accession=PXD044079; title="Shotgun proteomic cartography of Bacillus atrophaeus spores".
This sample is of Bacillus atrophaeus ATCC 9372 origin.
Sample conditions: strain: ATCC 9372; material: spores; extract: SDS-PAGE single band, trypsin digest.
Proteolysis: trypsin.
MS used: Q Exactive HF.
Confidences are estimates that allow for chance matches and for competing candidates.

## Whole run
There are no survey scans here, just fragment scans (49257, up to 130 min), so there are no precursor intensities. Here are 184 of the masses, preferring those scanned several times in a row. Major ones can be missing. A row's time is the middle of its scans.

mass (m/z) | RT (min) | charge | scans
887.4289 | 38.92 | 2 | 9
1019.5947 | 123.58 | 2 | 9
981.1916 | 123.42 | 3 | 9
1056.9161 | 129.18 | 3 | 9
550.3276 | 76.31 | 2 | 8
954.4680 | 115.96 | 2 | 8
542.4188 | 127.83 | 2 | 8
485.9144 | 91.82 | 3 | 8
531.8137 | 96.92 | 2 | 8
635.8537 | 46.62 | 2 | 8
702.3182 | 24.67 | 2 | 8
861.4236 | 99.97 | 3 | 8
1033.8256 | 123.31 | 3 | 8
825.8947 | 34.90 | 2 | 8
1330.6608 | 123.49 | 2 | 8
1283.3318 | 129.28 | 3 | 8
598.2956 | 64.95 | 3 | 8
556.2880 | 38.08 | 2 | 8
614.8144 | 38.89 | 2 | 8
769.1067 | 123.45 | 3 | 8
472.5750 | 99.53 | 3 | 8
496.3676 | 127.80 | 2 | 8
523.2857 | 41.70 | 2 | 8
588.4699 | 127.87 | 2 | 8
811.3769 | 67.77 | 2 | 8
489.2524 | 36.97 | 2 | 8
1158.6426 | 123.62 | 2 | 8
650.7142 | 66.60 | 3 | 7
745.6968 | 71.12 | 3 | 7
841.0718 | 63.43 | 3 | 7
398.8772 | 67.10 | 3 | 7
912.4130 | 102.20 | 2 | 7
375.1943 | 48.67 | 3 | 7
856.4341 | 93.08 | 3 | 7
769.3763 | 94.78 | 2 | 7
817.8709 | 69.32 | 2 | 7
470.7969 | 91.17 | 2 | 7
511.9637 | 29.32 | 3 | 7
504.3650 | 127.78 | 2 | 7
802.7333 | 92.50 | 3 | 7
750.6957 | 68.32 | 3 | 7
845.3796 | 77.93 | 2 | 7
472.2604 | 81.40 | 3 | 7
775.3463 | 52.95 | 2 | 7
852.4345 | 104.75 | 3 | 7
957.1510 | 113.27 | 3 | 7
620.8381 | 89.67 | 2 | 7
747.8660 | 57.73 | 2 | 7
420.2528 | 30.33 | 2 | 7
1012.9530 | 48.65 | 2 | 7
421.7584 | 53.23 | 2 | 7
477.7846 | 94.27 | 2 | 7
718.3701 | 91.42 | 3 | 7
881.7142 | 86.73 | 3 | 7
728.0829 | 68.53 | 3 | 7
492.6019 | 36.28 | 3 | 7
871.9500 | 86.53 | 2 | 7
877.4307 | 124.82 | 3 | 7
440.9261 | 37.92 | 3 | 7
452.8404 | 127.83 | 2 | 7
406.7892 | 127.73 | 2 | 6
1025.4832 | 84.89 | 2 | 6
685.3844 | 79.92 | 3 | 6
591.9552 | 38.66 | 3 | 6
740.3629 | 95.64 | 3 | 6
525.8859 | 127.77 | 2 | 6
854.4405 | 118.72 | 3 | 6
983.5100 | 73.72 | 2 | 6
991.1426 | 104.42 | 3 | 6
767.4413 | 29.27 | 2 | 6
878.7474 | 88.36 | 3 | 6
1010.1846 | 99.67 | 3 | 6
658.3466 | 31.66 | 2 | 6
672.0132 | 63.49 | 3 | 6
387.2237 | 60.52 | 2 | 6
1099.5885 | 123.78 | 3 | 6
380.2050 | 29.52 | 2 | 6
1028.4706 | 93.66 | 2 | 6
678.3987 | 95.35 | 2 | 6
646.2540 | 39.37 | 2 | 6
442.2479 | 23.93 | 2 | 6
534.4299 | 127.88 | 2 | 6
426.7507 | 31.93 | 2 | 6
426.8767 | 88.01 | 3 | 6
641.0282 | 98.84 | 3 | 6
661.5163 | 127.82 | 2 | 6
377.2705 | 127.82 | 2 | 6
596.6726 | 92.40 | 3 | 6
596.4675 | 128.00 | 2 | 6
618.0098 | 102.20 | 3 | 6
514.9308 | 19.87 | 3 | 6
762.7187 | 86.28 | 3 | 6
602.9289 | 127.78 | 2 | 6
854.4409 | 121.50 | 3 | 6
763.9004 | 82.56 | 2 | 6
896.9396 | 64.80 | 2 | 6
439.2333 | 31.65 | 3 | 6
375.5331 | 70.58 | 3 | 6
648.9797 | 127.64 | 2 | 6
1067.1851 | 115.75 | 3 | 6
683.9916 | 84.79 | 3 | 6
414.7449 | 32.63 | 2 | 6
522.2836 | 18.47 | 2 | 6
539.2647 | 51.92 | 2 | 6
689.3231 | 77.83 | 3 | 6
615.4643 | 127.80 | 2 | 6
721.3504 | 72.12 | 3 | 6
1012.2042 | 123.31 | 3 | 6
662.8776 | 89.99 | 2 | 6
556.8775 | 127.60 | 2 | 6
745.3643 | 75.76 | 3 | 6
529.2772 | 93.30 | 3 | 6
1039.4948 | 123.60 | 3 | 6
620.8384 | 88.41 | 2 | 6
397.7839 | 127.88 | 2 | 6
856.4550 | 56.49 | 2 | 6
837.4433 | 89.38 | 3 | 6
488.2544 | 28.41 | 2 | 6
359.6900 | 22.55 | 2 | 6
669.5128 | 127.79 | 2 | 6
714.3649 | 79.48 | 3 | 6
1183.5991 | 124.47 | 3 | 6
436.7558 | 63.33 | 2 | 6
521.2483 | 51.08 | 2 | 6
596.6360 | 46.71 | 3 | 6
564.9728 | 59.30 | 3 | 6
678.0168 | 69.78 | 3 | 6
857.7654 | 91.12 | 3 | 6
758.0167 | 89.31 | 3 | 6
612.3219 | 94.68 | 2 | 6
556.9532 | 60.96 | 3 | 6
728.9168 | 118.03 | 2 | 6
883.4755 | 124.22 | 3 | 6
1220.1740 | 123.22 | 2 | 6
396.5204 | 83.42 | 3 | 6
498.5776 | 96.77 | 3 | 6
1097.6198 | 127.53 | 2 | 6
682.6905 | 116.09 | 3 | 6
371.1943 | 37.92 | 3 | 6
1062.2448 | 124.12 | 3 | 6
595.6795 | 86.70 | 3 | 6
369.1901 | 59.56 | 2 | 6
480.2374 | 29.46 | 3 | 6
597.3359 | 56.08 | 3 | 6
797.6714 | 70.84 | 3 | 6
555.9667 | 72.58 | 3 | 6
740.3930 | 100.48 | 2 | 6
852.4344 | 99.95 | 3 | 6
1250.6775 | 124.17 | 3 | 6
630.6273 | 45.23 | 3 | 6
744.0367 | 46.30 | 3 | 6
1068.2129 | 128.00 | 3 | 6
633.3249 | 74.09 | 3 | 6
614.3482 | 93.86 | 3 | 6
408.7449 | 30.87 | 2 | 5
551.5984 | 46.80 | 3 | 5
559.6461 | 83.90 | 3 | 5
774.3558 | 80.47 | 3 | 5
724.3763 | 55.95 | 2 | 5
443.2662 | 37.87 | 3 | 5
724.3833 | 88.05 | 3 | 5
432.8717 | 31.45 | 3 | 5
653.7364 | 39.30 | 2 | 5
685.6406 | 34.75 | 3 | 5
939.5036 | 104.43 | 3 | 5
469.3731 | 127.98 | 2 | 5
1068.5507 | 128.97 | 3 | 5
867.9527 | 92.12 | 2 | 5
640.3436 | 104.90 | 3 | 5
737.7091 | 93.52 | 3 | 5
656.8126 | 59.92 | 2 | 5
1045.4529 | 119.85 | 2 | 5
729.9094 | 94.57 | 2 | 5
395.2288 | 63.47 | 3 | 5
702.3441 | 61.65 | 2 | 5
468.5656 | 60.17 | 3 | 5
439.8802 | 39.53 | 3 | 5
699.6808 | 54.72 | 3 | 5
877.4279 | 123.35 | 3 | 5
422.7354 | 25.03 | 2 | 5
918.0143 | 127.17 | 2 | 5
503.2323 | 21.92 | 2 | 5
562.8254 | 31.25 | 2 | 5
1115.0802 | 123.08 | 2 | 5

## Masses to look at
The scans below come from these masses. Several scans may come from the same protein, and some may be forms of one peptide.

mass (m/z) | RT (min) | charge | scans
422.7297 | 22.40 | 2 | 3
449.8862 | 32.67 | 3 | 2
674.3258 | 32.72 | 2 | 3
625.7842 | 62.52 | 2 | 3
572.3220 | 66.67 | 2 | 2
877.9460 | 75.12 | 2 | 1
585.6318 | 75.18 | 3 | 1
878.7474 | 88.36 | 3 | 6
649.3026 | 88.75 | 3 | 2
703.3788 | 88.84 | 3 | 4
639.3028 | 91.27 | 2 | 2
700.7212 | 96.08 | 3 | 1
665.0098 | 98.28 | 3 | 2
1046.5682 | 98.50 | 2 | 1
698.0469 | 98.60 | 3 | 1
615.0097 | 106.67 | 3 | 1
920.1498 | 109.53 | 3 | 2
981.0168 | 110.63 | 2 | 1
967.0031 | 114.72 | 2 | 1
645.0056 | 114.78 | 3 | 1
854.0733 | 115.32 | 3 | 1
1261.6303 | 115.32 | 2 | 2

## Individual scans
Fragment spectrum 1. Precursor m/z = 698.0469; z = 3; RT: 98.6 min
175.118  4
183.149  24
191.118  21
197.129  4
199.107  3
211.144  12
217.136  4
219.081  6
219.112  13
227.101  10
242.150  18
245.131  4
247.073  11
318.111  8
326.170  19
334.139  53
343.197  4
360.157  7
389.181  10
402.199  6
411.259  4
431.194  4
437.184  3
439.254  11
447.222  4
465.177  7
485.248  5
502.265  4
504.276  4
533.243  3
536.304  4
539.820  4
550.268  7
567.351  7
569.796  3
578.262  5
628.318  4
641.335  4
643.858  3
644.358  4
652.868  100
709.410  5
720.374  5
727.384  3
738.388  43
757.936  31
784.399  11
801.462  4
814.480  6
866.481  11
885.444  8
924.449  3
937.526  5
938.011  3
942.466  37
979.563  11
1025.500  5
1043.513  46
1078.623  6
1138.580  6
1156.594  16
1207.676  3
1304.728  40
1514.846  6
Top candidate: FADMLPIPEVLKPHQQTK
ID confidence: secure
Fragment assignments: internal-LP-CO (183.149) | a2 (191.118) | internal-PE-CO (199.107) | internal-LP (211.144) | internal-ML-CO (217.136) | internal-DM-CO (219.081) | b2 (219.112) | internal-PE (227.101) | internal-ML (245.131) | internal-DM (247.073) | internal-ADM (318.111) | internal-PEV (326.170) | b3 (334.139) | internal-DML (360.157) | internal-ADML (431.194) | a4 (437.184) | internal-IPEV (439.254) | b4 (465.177) | y4 (504.276) | internal-PIPEV (536.304) | y9++ (539.820) | a5 (550.268) | internal-PEVLK (567.351) | b5 (578.262) | y5 (641.335) | y11-H2O++ (643.858) | y11-NH3++ (644.358) | y11++ (652.868) | y12++ (709.410) | y6-H2O (720.374) | y6 (738.388) | y13++ (757.936) | y14++ (814.480) | y7 (866.481) | b8 (885.444) | y8 (979.563) | y10 (1207.676) | y11 (1304.728)

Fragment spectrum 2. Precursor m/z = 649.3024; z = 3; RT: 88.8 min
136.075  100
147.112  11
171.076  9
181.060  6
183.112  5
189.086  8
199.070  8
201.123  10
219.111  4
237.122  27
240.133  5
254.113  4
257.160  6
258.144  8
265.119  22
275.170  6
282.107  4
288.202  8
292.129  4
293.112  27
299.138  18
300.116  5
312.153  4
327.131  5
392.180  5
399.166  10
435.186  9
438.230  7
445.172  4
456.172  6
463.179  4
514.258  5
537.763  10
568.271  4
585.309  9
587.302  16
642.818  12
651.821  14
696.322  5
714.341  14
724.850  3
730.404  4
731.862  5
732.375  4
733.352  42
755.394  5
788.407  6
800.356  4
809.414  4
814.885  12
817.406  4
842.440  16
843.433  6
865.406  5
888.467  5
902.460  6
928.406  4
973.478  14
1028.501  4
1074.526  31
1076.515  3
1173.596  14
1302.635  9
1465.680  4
Top candidate: ESTYYEVTMKEFYQK
ID confidence: secure
Fragment assignments: immonium Y (136.075) | y1 (147.112) | internal-VT-H2O (183.112) | a2 (189.086) | b2-H2O (199.070) | internal-VT (201.123) | internal-TY-CO (237.122) | y2-H2O (257.160) | y2-NH3 (258.144) | internal-TY (265.119) | y2 (275.170) | internal-YQ (292.129) | internal-YE (293.112) | internal-YY-CO (299.138) | b3-H2O (300.116) | internal-YY (327.131) | internal-YEV (392.180) | y3 (438.230) | internal-YYE (456.172) | b4-H2O (463.179) | y8++ (537.763) | y4-NH3 (568.271) | y4 (585.309) | y9++ (587.302) | y10-H2O++ (642.818) | y10++ (651.821) | y5-H2O (696.322) | y5 (714.341) | y11-NH3++ (724.850) | y11++ (733.352) | y12++ (814.885) | y6 (842.440) | y13++ (865.406) | y7 (973.478) | y8 (1074.526) | y9 (1173.596) | y10 (1302.635) | y11 (1465.680)

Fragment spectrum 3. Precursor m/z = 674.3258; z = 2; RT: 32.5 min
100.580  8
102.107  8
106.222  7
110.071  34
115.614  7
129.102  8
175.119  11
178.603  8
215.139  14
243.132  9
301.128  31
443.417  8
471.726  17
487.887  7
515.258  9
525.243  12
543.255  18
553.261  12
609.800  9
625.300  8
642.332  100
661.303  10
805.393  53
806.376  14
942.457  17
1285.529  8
Top candidate: EIYHYPNQQR
ID confidence: secure
Fragment assignments: immonium H (110.071) | y1 (175.119) | a2 (215.139) | b2 (243.132) | internal-YH (301.128) | y7++ (471.726) | a4 (515.258) | b4-H2O (525.243) | b4 (543.255) | y8++ (553.261) | y9++ (609.800) | y5-NH3 (625.300) | y5 (642.332) | y6 (805.393) | y7 (942.457)

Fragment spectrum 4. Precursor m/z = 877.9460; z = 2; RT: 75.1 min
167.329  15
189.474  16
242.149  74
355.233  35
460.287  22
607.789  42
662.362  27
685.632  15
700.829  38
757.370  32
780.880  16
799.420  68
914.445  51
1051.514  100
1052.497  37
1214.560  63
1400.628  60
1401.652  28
Top candidate: GAILWYHDHAMALTR
ID confidence: secure
Fragment assignments: b3 (242.149) | b4 (355.233) | y4 (460.287) | y10++ (607.789) | y6 (662.362) | y11++ (700.829) | y12++ (757.370) | y7 (799.420) | y8 (914.445) | y9 (1051.514) | y10 (1214.560)

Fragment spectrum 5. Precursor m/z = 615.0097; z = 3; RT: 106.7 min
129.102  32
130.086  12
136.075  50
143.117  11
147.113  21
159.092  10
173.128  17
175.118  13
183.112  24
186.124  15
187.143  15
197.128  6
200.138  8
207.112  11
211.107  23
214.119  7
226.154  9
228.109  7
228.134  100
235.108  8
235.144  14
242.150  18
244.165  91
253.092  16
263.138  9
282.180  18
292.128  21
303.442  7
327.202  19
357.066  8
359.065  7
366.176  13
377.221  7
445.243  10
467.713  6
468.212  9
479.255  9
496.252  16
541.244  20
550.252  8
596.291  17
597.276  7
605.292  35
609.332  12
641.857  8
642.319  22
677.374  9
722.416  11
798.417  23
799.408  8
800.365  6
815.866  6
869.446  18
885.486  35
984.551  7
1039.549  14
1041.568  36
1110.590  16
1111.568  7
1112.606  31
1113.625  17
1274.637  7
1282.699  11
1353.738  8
Top candidate: LNVYAGLAGVYIIHDPK
ID confidence: secure
Fragment assignments: y1-H2O (129.102) | y1-NH3 (130.086) | immonium Y (136.075) | y1 (147.113) | internal-NV-CO (186.124) | a2 (200.138) | internal-YA-CO (207.112) | b2-NH3 (211.107) | internal-NV (214.119) | y2-H2O (226.154) | b2 (228.134) | internal-YA (235.108) | internal-VY-CO (235.144) | internal-AGL (242.150) | y2 (244.165) | internal-HD (253.092) | internal-VY (263.138) | internal-YAG (292.128) | b3 (327.202) | internal-IHD (366.176) | y4 (496.252) | y5 (609.332) | y12++ (641.857) | y13++ (677.374) | y6 (722.416) | y7 (885.486) | y8 (984.551) | y9 (1041.568) | y10 (1112.606) | y12 (1282.699) | y13 (1353.738)

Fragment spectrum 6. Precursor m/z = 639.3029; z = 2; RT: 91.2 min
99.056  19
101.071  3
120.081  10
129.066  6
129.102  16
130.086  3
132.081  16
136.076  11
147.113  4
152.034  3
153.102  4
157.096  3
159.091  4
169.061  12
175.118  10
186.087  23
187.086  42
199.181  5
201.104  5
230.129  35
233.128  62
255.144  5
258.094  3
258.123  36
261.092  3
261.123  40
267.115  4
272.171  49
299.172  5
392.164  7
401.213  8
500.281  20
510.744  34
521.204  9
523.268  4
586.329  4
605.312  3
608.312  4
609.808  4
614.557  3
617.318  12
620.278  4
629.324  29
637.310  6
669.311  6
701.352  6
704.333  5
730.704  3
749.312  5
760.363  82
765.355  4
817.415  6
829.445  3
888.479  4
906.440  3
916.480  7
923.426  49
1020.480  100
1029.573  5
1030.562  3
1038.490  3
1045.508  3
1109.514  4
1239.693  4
Top candidate: AWPYMEVEPR
ID confidence: secure
Fragment assignments: immonium Y (136.076) | immonium W (159.091) | y1 (175.118) | a2 (230.129) | internal-PY-CO (233.128) | y2-NH3 (255.144) | b2 (258.123) | internal-PY (261.123) | y2 (272.171) | internal-PYM (392.164) | y3 (401.213) | y4 (500.281) | y8++ (510.744) | internal-PYME (521.204) | internal-PYMEV (620.278) | y5 (629.324) | internal-PYMEVE (749.312) | y6 (760.363) | y7 (923.426) | y8 (1020.480)

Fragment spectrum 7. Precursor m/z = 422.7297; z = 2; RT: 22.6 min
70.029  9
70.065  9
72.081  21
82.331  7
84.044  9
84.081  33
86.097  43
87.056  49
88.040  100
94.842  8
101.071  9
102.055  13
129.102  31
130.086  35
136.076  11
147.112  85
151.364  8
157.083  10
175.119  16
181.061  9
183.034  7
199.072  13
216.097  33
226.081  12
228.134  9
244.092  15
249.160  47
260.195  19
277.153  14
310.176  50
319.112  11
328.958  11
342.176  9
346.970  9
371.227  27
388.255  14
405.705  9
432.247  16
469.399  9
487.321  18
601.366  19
Top candidate: NENVQIK
ID confidence: secure
Fragment assignments: immonium V (72.081) | immonium E-H2O (84.044) | immonium K-NH3 (84.081) | immonium L/I (86.097) | a1 (87.056) | immonium Q (101.071) | immonium E (102.055) | y1-H2O (129.102) | y1-NH3 (130.086) | y1 (147.112) | a2 (216.097) | b2-H2O (226.081) | internal-VQ (228.134) | b2 (244.092) | y2 (260.195) | internal-NVQ (342.176) | y3-NH3 (371.227) | y3 (388.255) | y4 (487.321) | y5 (601.366)

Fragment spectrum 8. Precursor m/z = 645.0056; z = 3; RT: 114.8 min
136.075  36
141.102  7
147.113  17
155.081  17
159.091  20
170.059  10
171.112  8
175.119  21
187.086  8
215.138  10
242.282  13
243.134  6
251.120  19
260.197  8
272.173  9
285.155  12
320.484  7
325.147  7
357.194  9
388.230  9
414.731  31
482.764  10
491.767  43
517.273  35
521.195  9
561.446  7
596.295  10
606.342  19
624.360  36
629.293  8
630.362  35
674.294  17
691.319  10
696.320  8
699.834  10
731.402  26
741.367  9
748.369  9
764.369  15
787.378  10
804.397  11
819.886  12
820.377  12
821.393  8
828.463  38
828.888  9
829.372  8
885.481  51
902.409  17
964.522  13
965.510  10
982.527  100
Top candidate: LWGYNGLFPGPTIEVNR
ID confidence: secure
Fragment assignments: immonium Y (136.075) | internal-PG (155.081) | immonium W (159.091) | internal-GL (171.112) | y1 (175.119) | internal-TI (215.138) | internal-IE (243.134) | a2 (272.173) | internal-NGL (285.155) | b3 (357.194) | y3 (388.230) | y7++ (414.731) | y9-H2O++ (482.764) | y9++ (491.767) | y4 (517.273) | y5 (630.362) | b6-NH3 (674.294) | b6 (691.319) | y6 (731.402) | b7-NH3 (787.378) | b7 (804.397) | y7 (828.463) | y8 (885.481) | y9-H2O (964.522) | y9-NH3 (965.510) | y9 (982.527)

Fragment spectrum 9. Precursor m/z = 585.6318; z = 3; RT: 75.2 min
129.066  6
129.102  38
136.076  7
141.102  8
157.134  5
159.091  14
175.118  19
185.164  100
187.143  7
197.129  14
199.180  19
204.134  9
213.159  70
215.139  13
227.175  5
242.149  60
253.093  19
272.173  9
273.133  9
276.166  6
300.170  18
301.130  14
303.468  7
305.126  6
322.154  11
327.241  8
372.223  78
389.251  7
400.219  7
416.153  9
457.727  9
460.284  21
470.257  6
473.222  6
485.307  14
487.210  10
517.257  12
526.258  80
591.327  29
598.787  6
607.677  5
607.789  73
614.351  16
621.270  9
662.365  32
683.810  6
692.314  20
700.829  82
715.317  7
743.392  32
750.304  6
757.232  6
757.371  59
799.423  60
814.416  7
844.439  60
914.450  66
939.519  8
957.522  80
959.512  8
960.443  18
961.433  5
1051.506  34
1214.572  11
Same neutral mass as scan 4, at another charge and at about the same time. Recurring here: scan 4's y6, y7, y8, y9, y10, y10++, y11++ and y12++.
Top candidate: GAILWYHDHAMALTR
ID confidence: secure
Fragment assignments: b2 (129.066) | immonium Y (136.076) | immonium W (159.091) | y1 (175.118) | internal-LT-CO (187.143) | internal-LT-H2O (197.129) | internal-IL-CO (199.180) | internal-LT (215.139) | internal-IL (227.175) | b3 (242.149) | internal-HD (253.093) | internal-LW-CO (272.173) | internal-YH-CO (273.133) | y2 (276.166) | internal-LW (300.170) | internal-YH (301.130) | y3-NH3 (372.223) | y3 (389.251) | y7++ (400.219) | internal-YHD (416.153) | y8++ (457.727) | y4 (460.284) | internal-WYH (487.210) | y9-H2O++ (517.257) | y9++ (526.258) | y5 (591.327) | y10-H2O++ (598.787) | y10++ (607.789) | y6 (662.365) | y11-NH3++ (692.314) | y11++ (700.829) | y12++ (757.371) | y7 (799.423) | y8 (914.450) | y9 (1051.506) | y10 (1214.572)
Further peaks fit a co-eluting peptide: VILTEELPAGK, charge 2, m/z 585.34; its peaks: y2 (204.134) | b2 (213.159) | y5 (485.307) | y6 (614.351) | y7 (743.392) | y8 (844.439) | y9 (957.522)

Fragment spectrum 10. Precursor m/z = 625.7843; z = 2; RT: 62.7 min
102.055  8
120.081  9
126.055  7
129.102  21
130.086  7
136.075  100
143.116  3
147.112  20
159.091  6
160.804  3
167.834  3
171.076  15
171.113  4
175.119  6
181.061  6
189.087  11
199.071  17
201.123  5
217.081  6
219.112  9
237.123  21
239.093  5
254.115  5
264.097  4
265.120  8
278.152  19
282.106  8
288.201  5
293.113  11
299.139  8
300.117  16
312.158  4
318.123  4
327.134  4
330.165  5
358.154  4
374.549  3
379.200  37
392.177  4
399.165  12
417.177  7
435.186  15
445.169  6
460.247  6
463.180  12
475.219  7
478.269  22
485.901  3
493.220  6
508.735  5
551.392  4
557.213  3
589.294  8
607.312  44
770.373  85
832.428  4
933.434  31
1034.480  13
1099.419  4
Relative to scan 2, this peptide measures about 695.33 Da lighter. Shared peaks include scan 2's y1. Shifted by that mass: that scan's y7 to 278.152 (y2 here), y8 to 379.200 (y3 here), y9 to 478.269 (y4 here), y10 to 607.312 (y5 here).
Top candidate: ESTYYEVTMK
ID confidence: secure
Fragment assignments: a1 (102.055) | y1-H2O (129.102) | y1-NH3 (130.086) | immonium Y (136.075) | y1 (147.112) | a2 (189.087) | b2-H2O (199.071) | internal-VT (201.123) | b2 (217.081) | y2 (278.152) | internal-YE (293.113) | internal-YY-CO (299.139) | b3-H2O (300.117) | internal-YY (327.134) | internal-EVT (330.165) | y3 (379.200) | internal-YEV (392.177) | b4-H2O (463.180) | y4 (478.269) | y8-H2O++ (508.735) | y5-H2O (589.294) | y5 (607.312) | y6 (770.373) | y7 (933.434) | y8 (1034.480)

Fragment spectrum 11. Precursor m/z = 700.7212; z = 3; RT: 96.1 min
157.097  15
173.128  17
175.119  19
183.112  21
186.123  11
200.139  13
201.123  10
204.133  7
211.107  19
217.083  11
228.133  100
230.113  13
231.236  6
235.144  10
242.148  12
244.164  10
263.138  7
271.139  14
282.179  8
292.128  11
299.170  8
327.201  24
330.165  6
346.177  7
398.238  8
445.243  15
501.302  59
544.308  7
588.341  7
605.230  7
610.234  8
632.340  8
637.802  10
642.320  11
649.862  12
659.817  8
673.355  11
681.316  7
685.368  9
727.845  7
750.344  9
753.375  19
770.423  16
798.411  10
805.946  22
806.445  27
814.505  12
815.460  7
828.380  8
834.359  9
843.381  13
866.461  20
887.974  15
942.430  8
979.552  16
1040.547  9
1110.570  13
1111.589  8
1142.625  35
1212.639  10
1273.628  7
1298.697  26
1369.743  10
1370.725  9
Compared with scan 5, this peptide measures about 257.13 Da heavier. Recurring here: that scan's b2 and b3. Moved by the same mass: that scan's y2 to 501.302 (y4 here), y4 to 753.375 (y6 here), y5 to 866.461 (y7 here), y6 to 979.552 (y8 here), y7 to 1142.625 (y9 here).
Top candidate: LNVYAGLAGVYIIHDPKEK
ID confidence: secure
Fragment assignments: internal-GV (157.097) | a2 (200.139) | b2-NH3 (211.107) | b2 (228.133) | internal-VY-CO (235.144) | y4-H2O++ (242.148) | internal-VY (263.138) | internal-YAG (292.128) | internal-GLAG (299.170) | b3 (327.201) | y4 (501.302) | y11++ (649.862) | y12++ (685.368) | y6 (753.375) | y14++ (770.423) | y15++ (805.946) | y15++ isotope (806.445) | y7 (866.461) | y8 (979.552) | y9 (1142.625) | y11 (1298.697) | y12 (1369.743)

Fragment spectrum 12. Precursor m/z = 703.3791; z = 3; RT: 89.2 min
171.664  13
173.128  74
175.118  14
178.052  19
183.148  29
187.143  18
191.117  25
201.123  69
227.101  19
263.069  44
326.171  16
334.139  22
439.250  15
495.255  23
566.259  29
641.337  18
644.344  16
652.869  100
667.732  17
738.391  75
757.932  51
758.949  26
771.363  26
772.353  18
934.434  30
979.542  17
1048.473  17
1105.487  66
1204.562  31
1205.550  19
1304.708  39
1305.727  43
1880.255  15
Relative to scan 1, this peptide measures about 16.00 Da heavier. The peaks in common include scan 1's b3, y5, y6, y11++ and y13++.
Top candidate: FADM(ox)LPIPEVLKPHQQTK
ID confidence: probable
Fragment assignments: a2 (191.117) | internal-PEV (326.171) | b3 (334.139) | y5 (641.337) | y11++ (652.869) | y6 (738.391) | y13++ (757.932)
Further peaks fit a co-eluting peptide: SLVGNYFEYQGK, charge 2, m/z 702.84; its peaks: b2 (201.123) | y4 (495.255) | y6 (771.363) | y7 (934.434) | y8 (1048.473) | y9 (1105.487) | y10 (1204.562)

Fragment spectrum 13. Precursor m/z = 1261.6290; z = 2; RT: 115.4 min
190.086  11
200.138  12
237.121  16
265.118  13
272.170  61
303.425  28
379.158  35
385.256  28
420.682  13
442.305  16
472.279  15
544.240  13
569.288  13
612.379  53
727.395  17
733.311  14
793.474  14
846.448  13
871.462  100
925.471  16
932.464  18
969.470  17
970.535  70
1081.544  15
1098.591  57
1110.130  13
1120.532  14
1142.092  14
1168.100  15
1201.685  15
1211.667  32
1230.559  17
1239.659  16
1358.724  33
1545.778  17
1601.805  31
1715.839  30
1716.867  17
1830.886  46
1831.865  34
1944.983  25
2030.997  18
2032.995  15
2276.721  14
Top candidate: TYNLSLDNGGEFLQVGSDGGLLPR
ID confidence: secure
Fragment assignments: a2 (237.121) | b2 (265.118) | y2 (272.170) | b3 (379.158) | y3 (385.256) | y6 (612.379) | y7 (727.395) | y9 (871.462) | y10 (970.535) | y11-NH3 (1081.544) | y11 (1098.591) | y12 (1211.667) | y13 (1358.724) | y16 (1601.805) | y17 (1715.839) | y18 (1830.886) | y20 (2030.997)

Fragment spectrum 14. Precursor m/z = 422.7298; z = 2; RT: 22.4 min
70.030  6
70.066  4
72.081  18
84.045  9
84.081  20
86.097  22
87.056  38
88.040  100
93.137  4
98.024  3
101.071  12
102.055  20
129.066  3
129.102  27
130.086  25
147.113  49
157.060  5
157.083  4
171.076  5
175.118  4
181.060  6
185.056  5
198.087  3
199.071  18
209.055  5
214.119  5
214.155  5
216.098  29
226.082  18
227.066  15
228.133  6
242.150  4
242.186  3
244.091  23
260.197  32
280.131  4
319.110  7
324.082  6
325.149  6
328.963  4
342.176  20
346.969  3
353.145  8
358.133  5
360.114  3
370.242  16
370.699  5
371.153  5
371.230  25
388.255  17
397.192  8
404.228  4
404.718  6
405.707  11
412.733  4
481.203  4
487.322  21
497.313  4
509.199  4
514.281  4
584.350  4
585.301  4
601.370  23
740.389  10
The same precursor as scan 7 and at about the same time. Shared peaks include scan 7's b2, y1, y2, y3, y4 and y5.
Top candidate: NENVQIK
ID confidence: secure
Fragment assignments: immonium V (72.081) | immonium E-H2O (84.045) | immonium K-NH3 (84.081) | immonium L/I (86.097) | a1 (87.056) | immonium Q (101.071) | immonium E (102.055) | y1-H2O (129.102) | y1-NH3 (130.086) | y1 (147.113) | internal-NV (214.119) | internal-QI-CO (214.155) | a2 (216.098) | b2-H2O (226.082) | b2-NH3 (227.066) | internal-VQ (228.133) | internal-QI (242.150) | y2-H2O (242.186) | b2 (244.091) | y2 (260.197) | internal-NVQ (342.176) | b3 (358.133) | y3-H2O (370.242) | y3-NH3 (371.230) | y3 (388.255) | y4 (487.322) | y5 (601.370)

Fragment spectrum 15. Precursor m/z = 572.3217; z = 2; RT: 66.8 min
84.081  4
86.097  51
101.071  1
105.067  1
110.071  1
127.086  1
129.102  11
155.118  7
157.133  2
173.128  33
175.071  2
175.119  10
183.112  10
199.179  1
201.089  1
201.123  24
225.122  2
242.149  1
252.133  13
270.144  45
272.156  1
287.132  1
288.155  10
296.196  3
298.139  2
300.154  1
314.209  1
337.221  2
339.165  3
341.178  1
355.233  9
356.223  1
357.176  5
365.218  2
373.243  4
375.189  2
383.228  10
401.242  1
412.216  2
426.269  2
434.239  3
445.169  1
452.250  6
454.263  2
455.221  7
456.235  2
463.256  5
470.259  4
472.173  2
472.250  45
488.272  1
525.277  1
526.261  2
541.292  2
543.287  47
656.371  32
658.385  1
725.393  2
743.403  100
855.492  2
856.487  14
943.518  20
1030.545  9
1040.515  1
Top candidate: LSSISLAPAER
ID confidence: secure
Fragment assignments: immonium L/I (86.097) | a2 (173.128) | internal-SS (175.071) | y1 (175.119) | b2-H2O (183.112) | b2 (201.123) | b3-H2O (270.144) | y2-NH3 (287.132) | b3 (288.155) | internal-ISL-H2O (296.196) | internal-PAE (298.139) | internal-ISL (314.209) | a4 (373.243) | internal-SSIS (375.189) | b4-H2O (383.228) | b4 (401.242) | y4-NH3 (455.221) | y9-H2O++ (463.256) | b5-H2O (470.259) | y4 (472.250) | b5 (488.272) | y5-H2O (525.277) | y5-NH3 (526.261) | y5 (543.287) | y6 (656.371) | y7-H2O (725.393) | y7 (743.403) | y8 (856.487) | y9 (943.518) | y10 (1030.545)

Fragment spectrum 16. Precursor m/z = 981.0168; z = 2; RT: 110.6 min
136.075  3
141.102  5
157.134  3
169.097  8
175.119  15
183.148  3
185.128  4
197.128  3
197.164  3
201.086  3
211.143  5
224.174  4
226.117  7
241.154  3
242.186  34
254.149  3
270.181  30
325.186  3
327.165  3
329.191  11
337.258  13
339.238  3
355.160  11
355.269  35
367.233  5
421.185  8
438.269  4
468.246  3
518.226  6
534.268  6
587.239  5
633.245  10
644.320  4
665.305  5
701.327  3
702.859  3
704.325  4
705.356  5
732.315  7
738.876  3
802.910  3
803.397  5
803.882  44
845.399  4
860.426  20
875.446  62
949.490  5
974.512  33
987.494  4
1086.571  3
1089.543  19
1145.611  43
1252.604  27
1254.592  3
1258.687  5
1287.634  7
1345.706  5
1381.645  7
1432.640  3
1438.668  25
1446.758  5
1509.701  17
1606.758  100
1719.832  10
Top candidate: LKLPAGEYDVPLMIMDR
ID confidence: secure
Fragment assignments: immonium Y (136.075) | internal-PA-CO (141.102) | internal-PA (169.097) | y1 (175.119) | internal-LP-CO (183.148) | internal-VP (197.128) | internal-LP (211.143) | b2-H2O (224.174) | internal-PAG (226.117) | b2 (242.186) | b3-H2O (337.258) | internal-KLP (339.238) | internal-PAGE (355.160) | b3 (355.269) | y3 (421.185) | internal-PAGEY (518.226) | y4 (534.268) | y5 (665.305) | y14++ (803.882) | y15++ (860.426) | y7 (875.446) | y8 (974.512) | b10 (1086.571) | y9 (1089.543) | y10 (1252.604) | y11 (1381.645) | y12 (1438.668) | y13 (1509.701) | y14 (1606.758) | y15 (1719.832)

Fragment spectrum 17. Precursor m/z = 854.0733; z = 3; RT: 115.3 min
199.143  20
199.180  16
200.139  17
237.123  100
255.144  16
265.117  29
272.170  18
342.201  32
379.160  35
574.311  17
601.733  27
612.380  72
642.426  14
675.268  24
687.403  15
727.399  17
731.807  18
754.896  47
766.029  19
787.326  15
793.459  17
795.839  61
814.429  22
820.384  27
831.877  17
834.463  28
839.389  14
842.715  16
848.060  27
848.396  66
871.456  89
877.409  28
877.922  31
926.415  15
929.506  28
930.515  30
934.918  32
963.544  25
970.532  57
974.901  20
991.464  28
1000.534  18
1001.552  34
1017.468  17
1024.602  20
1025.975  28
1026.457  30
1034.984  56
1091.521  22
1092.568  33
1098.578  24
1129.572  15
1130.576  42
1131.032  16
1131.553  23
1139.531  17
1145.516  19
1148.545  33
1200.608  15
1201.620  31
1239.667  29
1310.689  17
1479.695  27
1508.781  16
Relative to scan 13, this peptide measures about 37.95 Da heavier. Shared peaks include that scan's b2, b3, y2, y6, y7, y9, y10 and y11.
Top candidate: TYNLSLDNGGEFLQVGSDGGLLPR plus a potassium ion in place of a proton (+37.956 Da), site not determined
ID confidence: probable
Fragment assignments: a2 (237.123) | y2-NH3 (255.144) | b2 (265.117) | y2 (272.170) | b3 (379.160) | y6 (612.380) | y7 (727.399) | y22+++ (766.029) | y8 (814.429) | y16++ (820.384) | precursor-H2O+++ (848.060) | precursor-NH3+++ (848.396) | y9 (871.456) | y17++ (877.409) | y18-NH3++ (926.415) | y18++ (934.918) | y10 (970.532) | y19++ (991.464) | b10-H2O (1017.468) | y20-H2O++ (1025.975) | y20-NH3++ (1026.457) | y20++ (1034.984) | y21++ (1091.521) | y11 (1098.578) | y22-H2O++ (1139.531) | y22++ (1148.545)

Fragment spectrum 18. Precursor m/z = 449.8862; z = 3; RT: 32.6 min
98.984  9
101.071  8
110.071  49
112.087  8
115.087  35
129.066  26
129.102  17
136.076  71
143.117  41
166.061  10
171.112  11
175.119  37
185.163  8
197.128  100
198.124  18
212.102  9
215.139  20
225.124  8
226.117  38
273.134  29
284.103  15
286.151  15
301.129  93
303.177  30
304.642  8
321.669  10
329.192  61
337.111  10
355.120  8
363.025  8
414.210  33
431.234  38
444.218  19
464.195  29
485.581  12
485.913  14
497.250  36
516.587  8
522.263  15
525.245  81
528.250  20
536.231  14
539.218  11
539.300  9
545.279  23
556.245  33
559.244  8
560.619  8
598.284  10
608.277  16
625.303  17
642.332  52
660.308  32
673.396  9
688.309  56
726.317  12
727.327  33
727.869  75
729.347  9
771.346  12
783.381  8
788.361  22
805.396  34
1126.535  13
The same neutral mass as scan 3, in a different charge state and at about the same time. The peaks in common include that scan's y1, y5 and y6.
Top candidate: EIYHYPNQQR
ID confidence: secure
Fragment assignments: immonium Q (101.071) | immonium H (110.071) | immonium R-NH3 (112.087) | immonium Y (136.076) | y1 (175.119) | a2 (215.139) | b2-H2O (225.124) | y2-NH3 (286.151) | y2 (303.177) | y5++ (321.669) | y3-NH3 (414.210) | y3 (431.234) | internal-YHY (464.195) | b4-H2O (525.245) | y4-NH3 (528.250) | y4 (545.279) | y5-NH3 (625.303) | y5 (642.332) | b5-H2O (688.309) | y6-NH3 (788.361) | y6 (805.396)

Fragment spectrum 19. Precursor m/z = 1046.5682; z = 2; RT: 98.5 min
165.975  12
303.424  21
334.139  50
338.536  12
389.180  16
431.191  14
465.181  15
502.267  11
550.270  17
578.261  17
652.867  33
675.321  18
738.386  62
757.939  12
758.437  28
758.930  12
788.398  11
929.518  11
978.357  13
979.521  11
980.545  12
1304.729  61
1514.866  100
The same neutral mass as scan 1, in a different charge state and at about the same time. The peaks in common include scan 1's b3, b4, b5, y6, y11, y11++ and y13++.
Top candidate: FADMLPIPEVLKPHQQTK
ID confidence: probable
Fragment assignments: b3 (334.139) | b4 (465.181) | a5 (550.270) | b5 (578.261) | y11++ (652.867) | b6 (675.321) | y6 (738.386) | y13++ (757.939) | b7 (788.398) | y11 (1304.729) | y13 (1514.866)

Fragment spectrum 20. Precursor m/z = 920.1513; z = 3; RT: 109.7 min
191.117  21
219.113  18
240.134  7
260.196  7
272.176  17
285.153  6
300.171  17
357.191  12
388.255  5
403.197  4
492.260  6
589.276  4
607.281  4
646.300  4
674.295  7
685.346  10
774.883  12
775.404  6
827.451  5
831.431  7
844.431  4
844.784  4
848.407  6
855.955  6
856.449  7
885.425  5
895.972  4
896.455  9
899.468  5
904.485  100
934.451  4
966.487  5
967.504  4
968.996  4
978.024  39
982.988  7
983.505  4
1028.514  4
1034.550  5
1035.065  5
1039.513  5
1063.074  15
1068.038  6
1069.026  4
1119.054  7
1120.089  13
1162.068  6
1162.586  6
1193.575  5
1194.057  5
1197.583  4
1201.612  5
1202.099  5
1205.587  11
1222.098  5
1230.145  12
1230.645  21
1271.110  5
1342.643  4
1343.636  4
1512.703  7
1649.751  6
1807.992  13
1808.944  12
Relative to scan 8, this peptide measures about 825.44 Da heavier. The peaks in common include that scan's b3. Moved by the same mass, divided by the ion's charge: that scan's y7++ to 827.451 (y14++ here), y9 to 1807.992 (y16 here), y9++ to 904.485 (y16++ here).
Top candidate: LWGYNGLFPGPTIEVNRNENVQIK
ID confidence: probable
Fragment assignments: y2 (260.196) | a2 (272.176) | internal-NGL (285.153) | b2 (300.171) | b3 (357.191) | y3 (388.255) | y8-NH3++ (492.260) | b6-NH3 (674.295) | y14++ (827.451) | y15++ (855.955) | y15++ isotope (856.449) | y16-NH3++ (895.972) | y16++ (904.485) | b8-NH3 (934.451) | y17++ (978.024) | y18++ (1034.550) | y19++ (1063.074) | y20++ (1120.089) | y21++ (1201.612) | y22++ (1230.145) | y22++ isotope (1230.645) | y16 (1807.992)

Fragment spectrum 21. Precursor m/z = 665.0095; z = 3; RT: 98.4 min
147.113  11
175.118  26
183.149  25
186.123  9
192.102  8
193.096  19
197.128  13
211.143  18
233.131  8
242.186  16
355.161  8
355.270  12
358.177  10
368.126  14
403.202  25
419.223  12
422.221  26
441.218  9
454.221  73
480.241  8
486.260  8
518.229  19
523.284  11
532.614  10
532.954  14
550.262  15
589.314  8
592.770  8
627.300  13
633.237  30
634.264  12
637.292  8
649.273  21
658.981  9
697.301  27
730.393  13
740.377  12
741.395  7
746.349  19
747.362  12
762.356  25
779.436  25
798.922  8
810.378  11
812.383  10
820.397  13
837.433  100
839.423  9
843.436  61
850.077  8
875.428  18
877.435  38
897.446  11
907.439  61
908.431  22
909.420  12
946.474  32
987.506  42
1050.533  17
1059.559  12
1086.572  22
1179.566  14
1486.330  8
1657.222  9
Against scan 16, the neutral mass is about 31.99 Da heavier. Recurring here: scan 16's b2, b3, b10 and y1. Moved by the same mass: scan 16's y5 to 697.301, y7 to 907.439.
Top candidate: LKLPAGEYDVPLM(ox)IM(ox)DR
ID confidence: secure
Fragment assignments: y1 (175.118) | b2 (242.186) | internal-PAGE (355.161) | b3 (355.270) | internal-PLM(ox) (358.177) | y7-CH4SO++ (422.221) | y7++ (454.221) | y4 (550.262) | y5 (697.301) | y13-H2O++ (762.356) | y6 (810.378) | b15-H2O++ (843.436) | y7 (907.439) | b9 (987.506) | b10 (1086.572)

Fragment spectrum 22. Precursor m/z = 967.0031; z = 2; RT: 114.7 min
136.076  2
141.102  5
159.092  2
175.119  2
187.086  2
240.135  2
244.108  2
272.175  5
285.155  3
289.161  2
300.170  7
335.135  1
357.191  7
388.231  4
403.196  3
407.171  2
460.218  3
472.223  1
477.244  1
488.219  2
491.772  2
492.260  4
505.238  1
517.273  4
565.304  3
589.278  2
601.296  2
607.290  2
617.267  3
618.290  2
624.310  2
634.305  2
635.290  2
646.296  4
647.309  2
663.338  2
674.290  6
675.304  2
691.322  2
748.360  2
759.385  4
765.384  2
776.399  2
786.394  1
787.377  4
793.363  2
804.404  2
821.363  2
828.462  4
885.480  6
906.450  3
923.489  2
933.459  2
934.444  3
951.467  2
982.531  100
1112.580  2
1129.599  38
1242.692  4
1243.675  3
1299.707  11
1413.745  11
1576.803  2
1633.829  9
The same neutral mass as scan 8, in a different charge state and at about the same time. Recurring here: scan 8's b7, y1, y3, y4, y7, y8, y9 and y9++.
Top candidate: LWGYNGLFPGPTIEVNR
ID confidence: secure
Fragment assignments: immonium Y (136.076) | immonium W (159.092) | y1 (175.119) | internal-WG (244.108) | a2 (272.175) | internal-NGL (285.155) | y2 (289.161) | b2 (300.170) | internal-GYN (335.135) | b3 (357.191) | y3 (388.231) | internal-WGY (407.171) | y9++ (491.772) | y4 (517.273) | y10++ (565.304) | b5-NH3 (617.267) | b5 (634.305) | b6-NH3 (674.290) | b6 (691.322) | b7-H2O (786.394) | b7-NH3 (787.377) | b7 (804.404) | y7 (828.462) | y8 (885.480) | b8-H2O (933.459) | b8-NH3 (934.444) | b8 (951.467) | y9 (982.531) | y10-NH3 (1112.580) | y10 (1129.599) | y11 (1242.692) | y12 (1299.707) | y13 (1413.745) | y14 (1576.803) | y15 (1633.829)

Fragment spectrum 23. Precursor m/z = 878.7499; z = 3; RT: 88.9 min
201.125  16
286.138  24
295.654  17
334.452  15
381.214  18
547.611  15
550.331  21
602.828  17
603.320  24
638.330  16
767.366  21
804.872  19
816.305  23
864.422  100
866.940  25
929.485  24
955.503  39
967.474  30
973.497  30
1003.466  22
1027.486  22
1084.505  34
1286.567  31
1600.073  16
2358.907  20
Top candidate: TVVHLHGGATPYDSDGYPEAWFSK
ID confidence: probable
Fragment assignments: b2 (201.125) | y3 (381.214) | b5 (550.331) | y5 (638.330) | y6 (767.366) | y7 (864.422) | b10-H2O (955.503) | y8 (1027.486) | y9 (1084.505) | y11 (1286.567)

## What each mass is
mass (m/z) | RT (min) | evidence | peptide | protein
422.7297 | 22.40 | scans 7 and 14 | NENVQIK | Spore copper-dependent laccase (Outer coat) (A0ABN3Z8T9)
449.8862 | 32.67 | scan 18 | EIYHYPNQQR | Spore copper-dependent laccase (Outer coat) (A0ABN3Z8T9)
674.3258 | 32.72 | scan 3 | EIYHYPNQQR | Spore copper-dependent laccase (Outer coat) (A0ABN3Z8T9)
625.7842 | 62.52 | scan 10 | ESTYYEVTMK | Spore copper-dependent laccase (Outer coat) (A0ABN3Z8T9)
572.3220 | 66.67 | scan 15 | LSSISLAPAER | Spore copper-dependent laccase (Outer coat) (A0ABN3Z8T9)
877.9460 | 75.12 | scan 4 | GAILWYHDHAMALTR | Spore copper-dependent laccase (Outer coat) (A0ABN3Z8T9)
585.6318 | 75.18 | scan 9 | GAILWYHDHAMALTR | Spore copper-dependent laccase (Outer coat) (A0ABN3Z8T9)
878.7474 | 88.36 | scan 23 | TVVHLHGGATPYDSDGYPEAWFSK | Spore copper-dependent laccase (Outer coat) (A0ABN3Z8T9)
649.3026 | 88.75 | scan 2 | ESTYYEVTMKEFYQK | Spore copper-dependent laccase (Outer coat) (A0ABN3Z8T9)
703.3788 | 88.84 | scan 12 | FADM(ox)LPIPEVLKPHQQTK | Spore copper-dependent laccase (Outer coat) (A0ABN3Z8T9)
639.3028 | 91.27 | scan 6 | AWPYMEVEPR | Spore copper-dependent laccase (Outer coat) (A0ABN3Z8T9)
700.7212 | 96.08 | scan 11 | LNVYAGLAGVYIIHDPKEK | Spore copper-dependent laccase (Outer coat) (A0ABN3Z8T9)
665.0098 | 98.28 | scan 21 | LKLPAGEYDVPLM(ox)IM(ox)DR | Spore copper-dependent laccase (Outer coat) (A0ABN3Z8T9)
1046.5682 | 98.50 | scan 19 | FADMLPIPEVLKPHQQTK | Spore copper-dependent laccase (Outer coat) (A0ABN3Z8T9)
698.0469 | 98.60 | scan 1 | FADMLPIPEVLKPHQQTK | Spore copper-dependent laccase (Outer coat) (A0ABN3Z8T9)
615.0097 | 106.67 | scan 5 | LNVYAGLAGVYIIHDPK | Spore copper-dependent laccase (Outer coat) (A0ABN3Z8T9)
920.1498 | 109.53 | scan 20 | LWGYNGLFPGPTIEVNRNENVQIK | Spore copper-dependent laccase (Outer coat) (A0ABN3Z8T9)
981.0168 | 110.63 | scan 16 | LKLPAGEYDVPLMIMDR | Spore copper-dependent laccase (Outer coat) (A0ABN3Z8T9)
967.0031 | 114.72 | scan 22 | LWGYNGLFPGPTIEVNR | Spore copper-dependent laccase (Outer coat) (A0ABN3Z8T9)
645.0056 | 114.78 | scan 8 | LWGYNGLFPGPTIEVNR | Spore copper-dependent laccase (Outer coat) (A0ABN3Z8T9)
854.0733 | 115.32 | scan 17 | TYNLSLDNGGEFLQVGSDGGLLPR, carrying a potassium ion in place of a proton (+37.956 Da) at an undetermined site | Spore copper-dependent laccase (Outer coat) (A0ABN3Z8T9)
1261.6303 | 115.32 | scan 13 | TYNLSLDNGGEFLQVGSDGGLLPR | Spore copper-dependent laccase (Outer coat) (A0ABN3Z8T9)

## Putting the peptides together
- Scans 1, 2, 3, 4, 5, 6, 7, 8, 9, 10, 11, 12, 13, 14, 15, 16, 17, 18, 19, 20, 21, 22 and 23: 15 peptides of Spore copper-dependent laccase (Outer coat) (BATR1942_00660, A0ABN3Z8T9). These scans cover residues 6-38, 48-71, 102-125, 137-180, 182-198, 239-248, 262-285 and 289-299 of its 513 residues.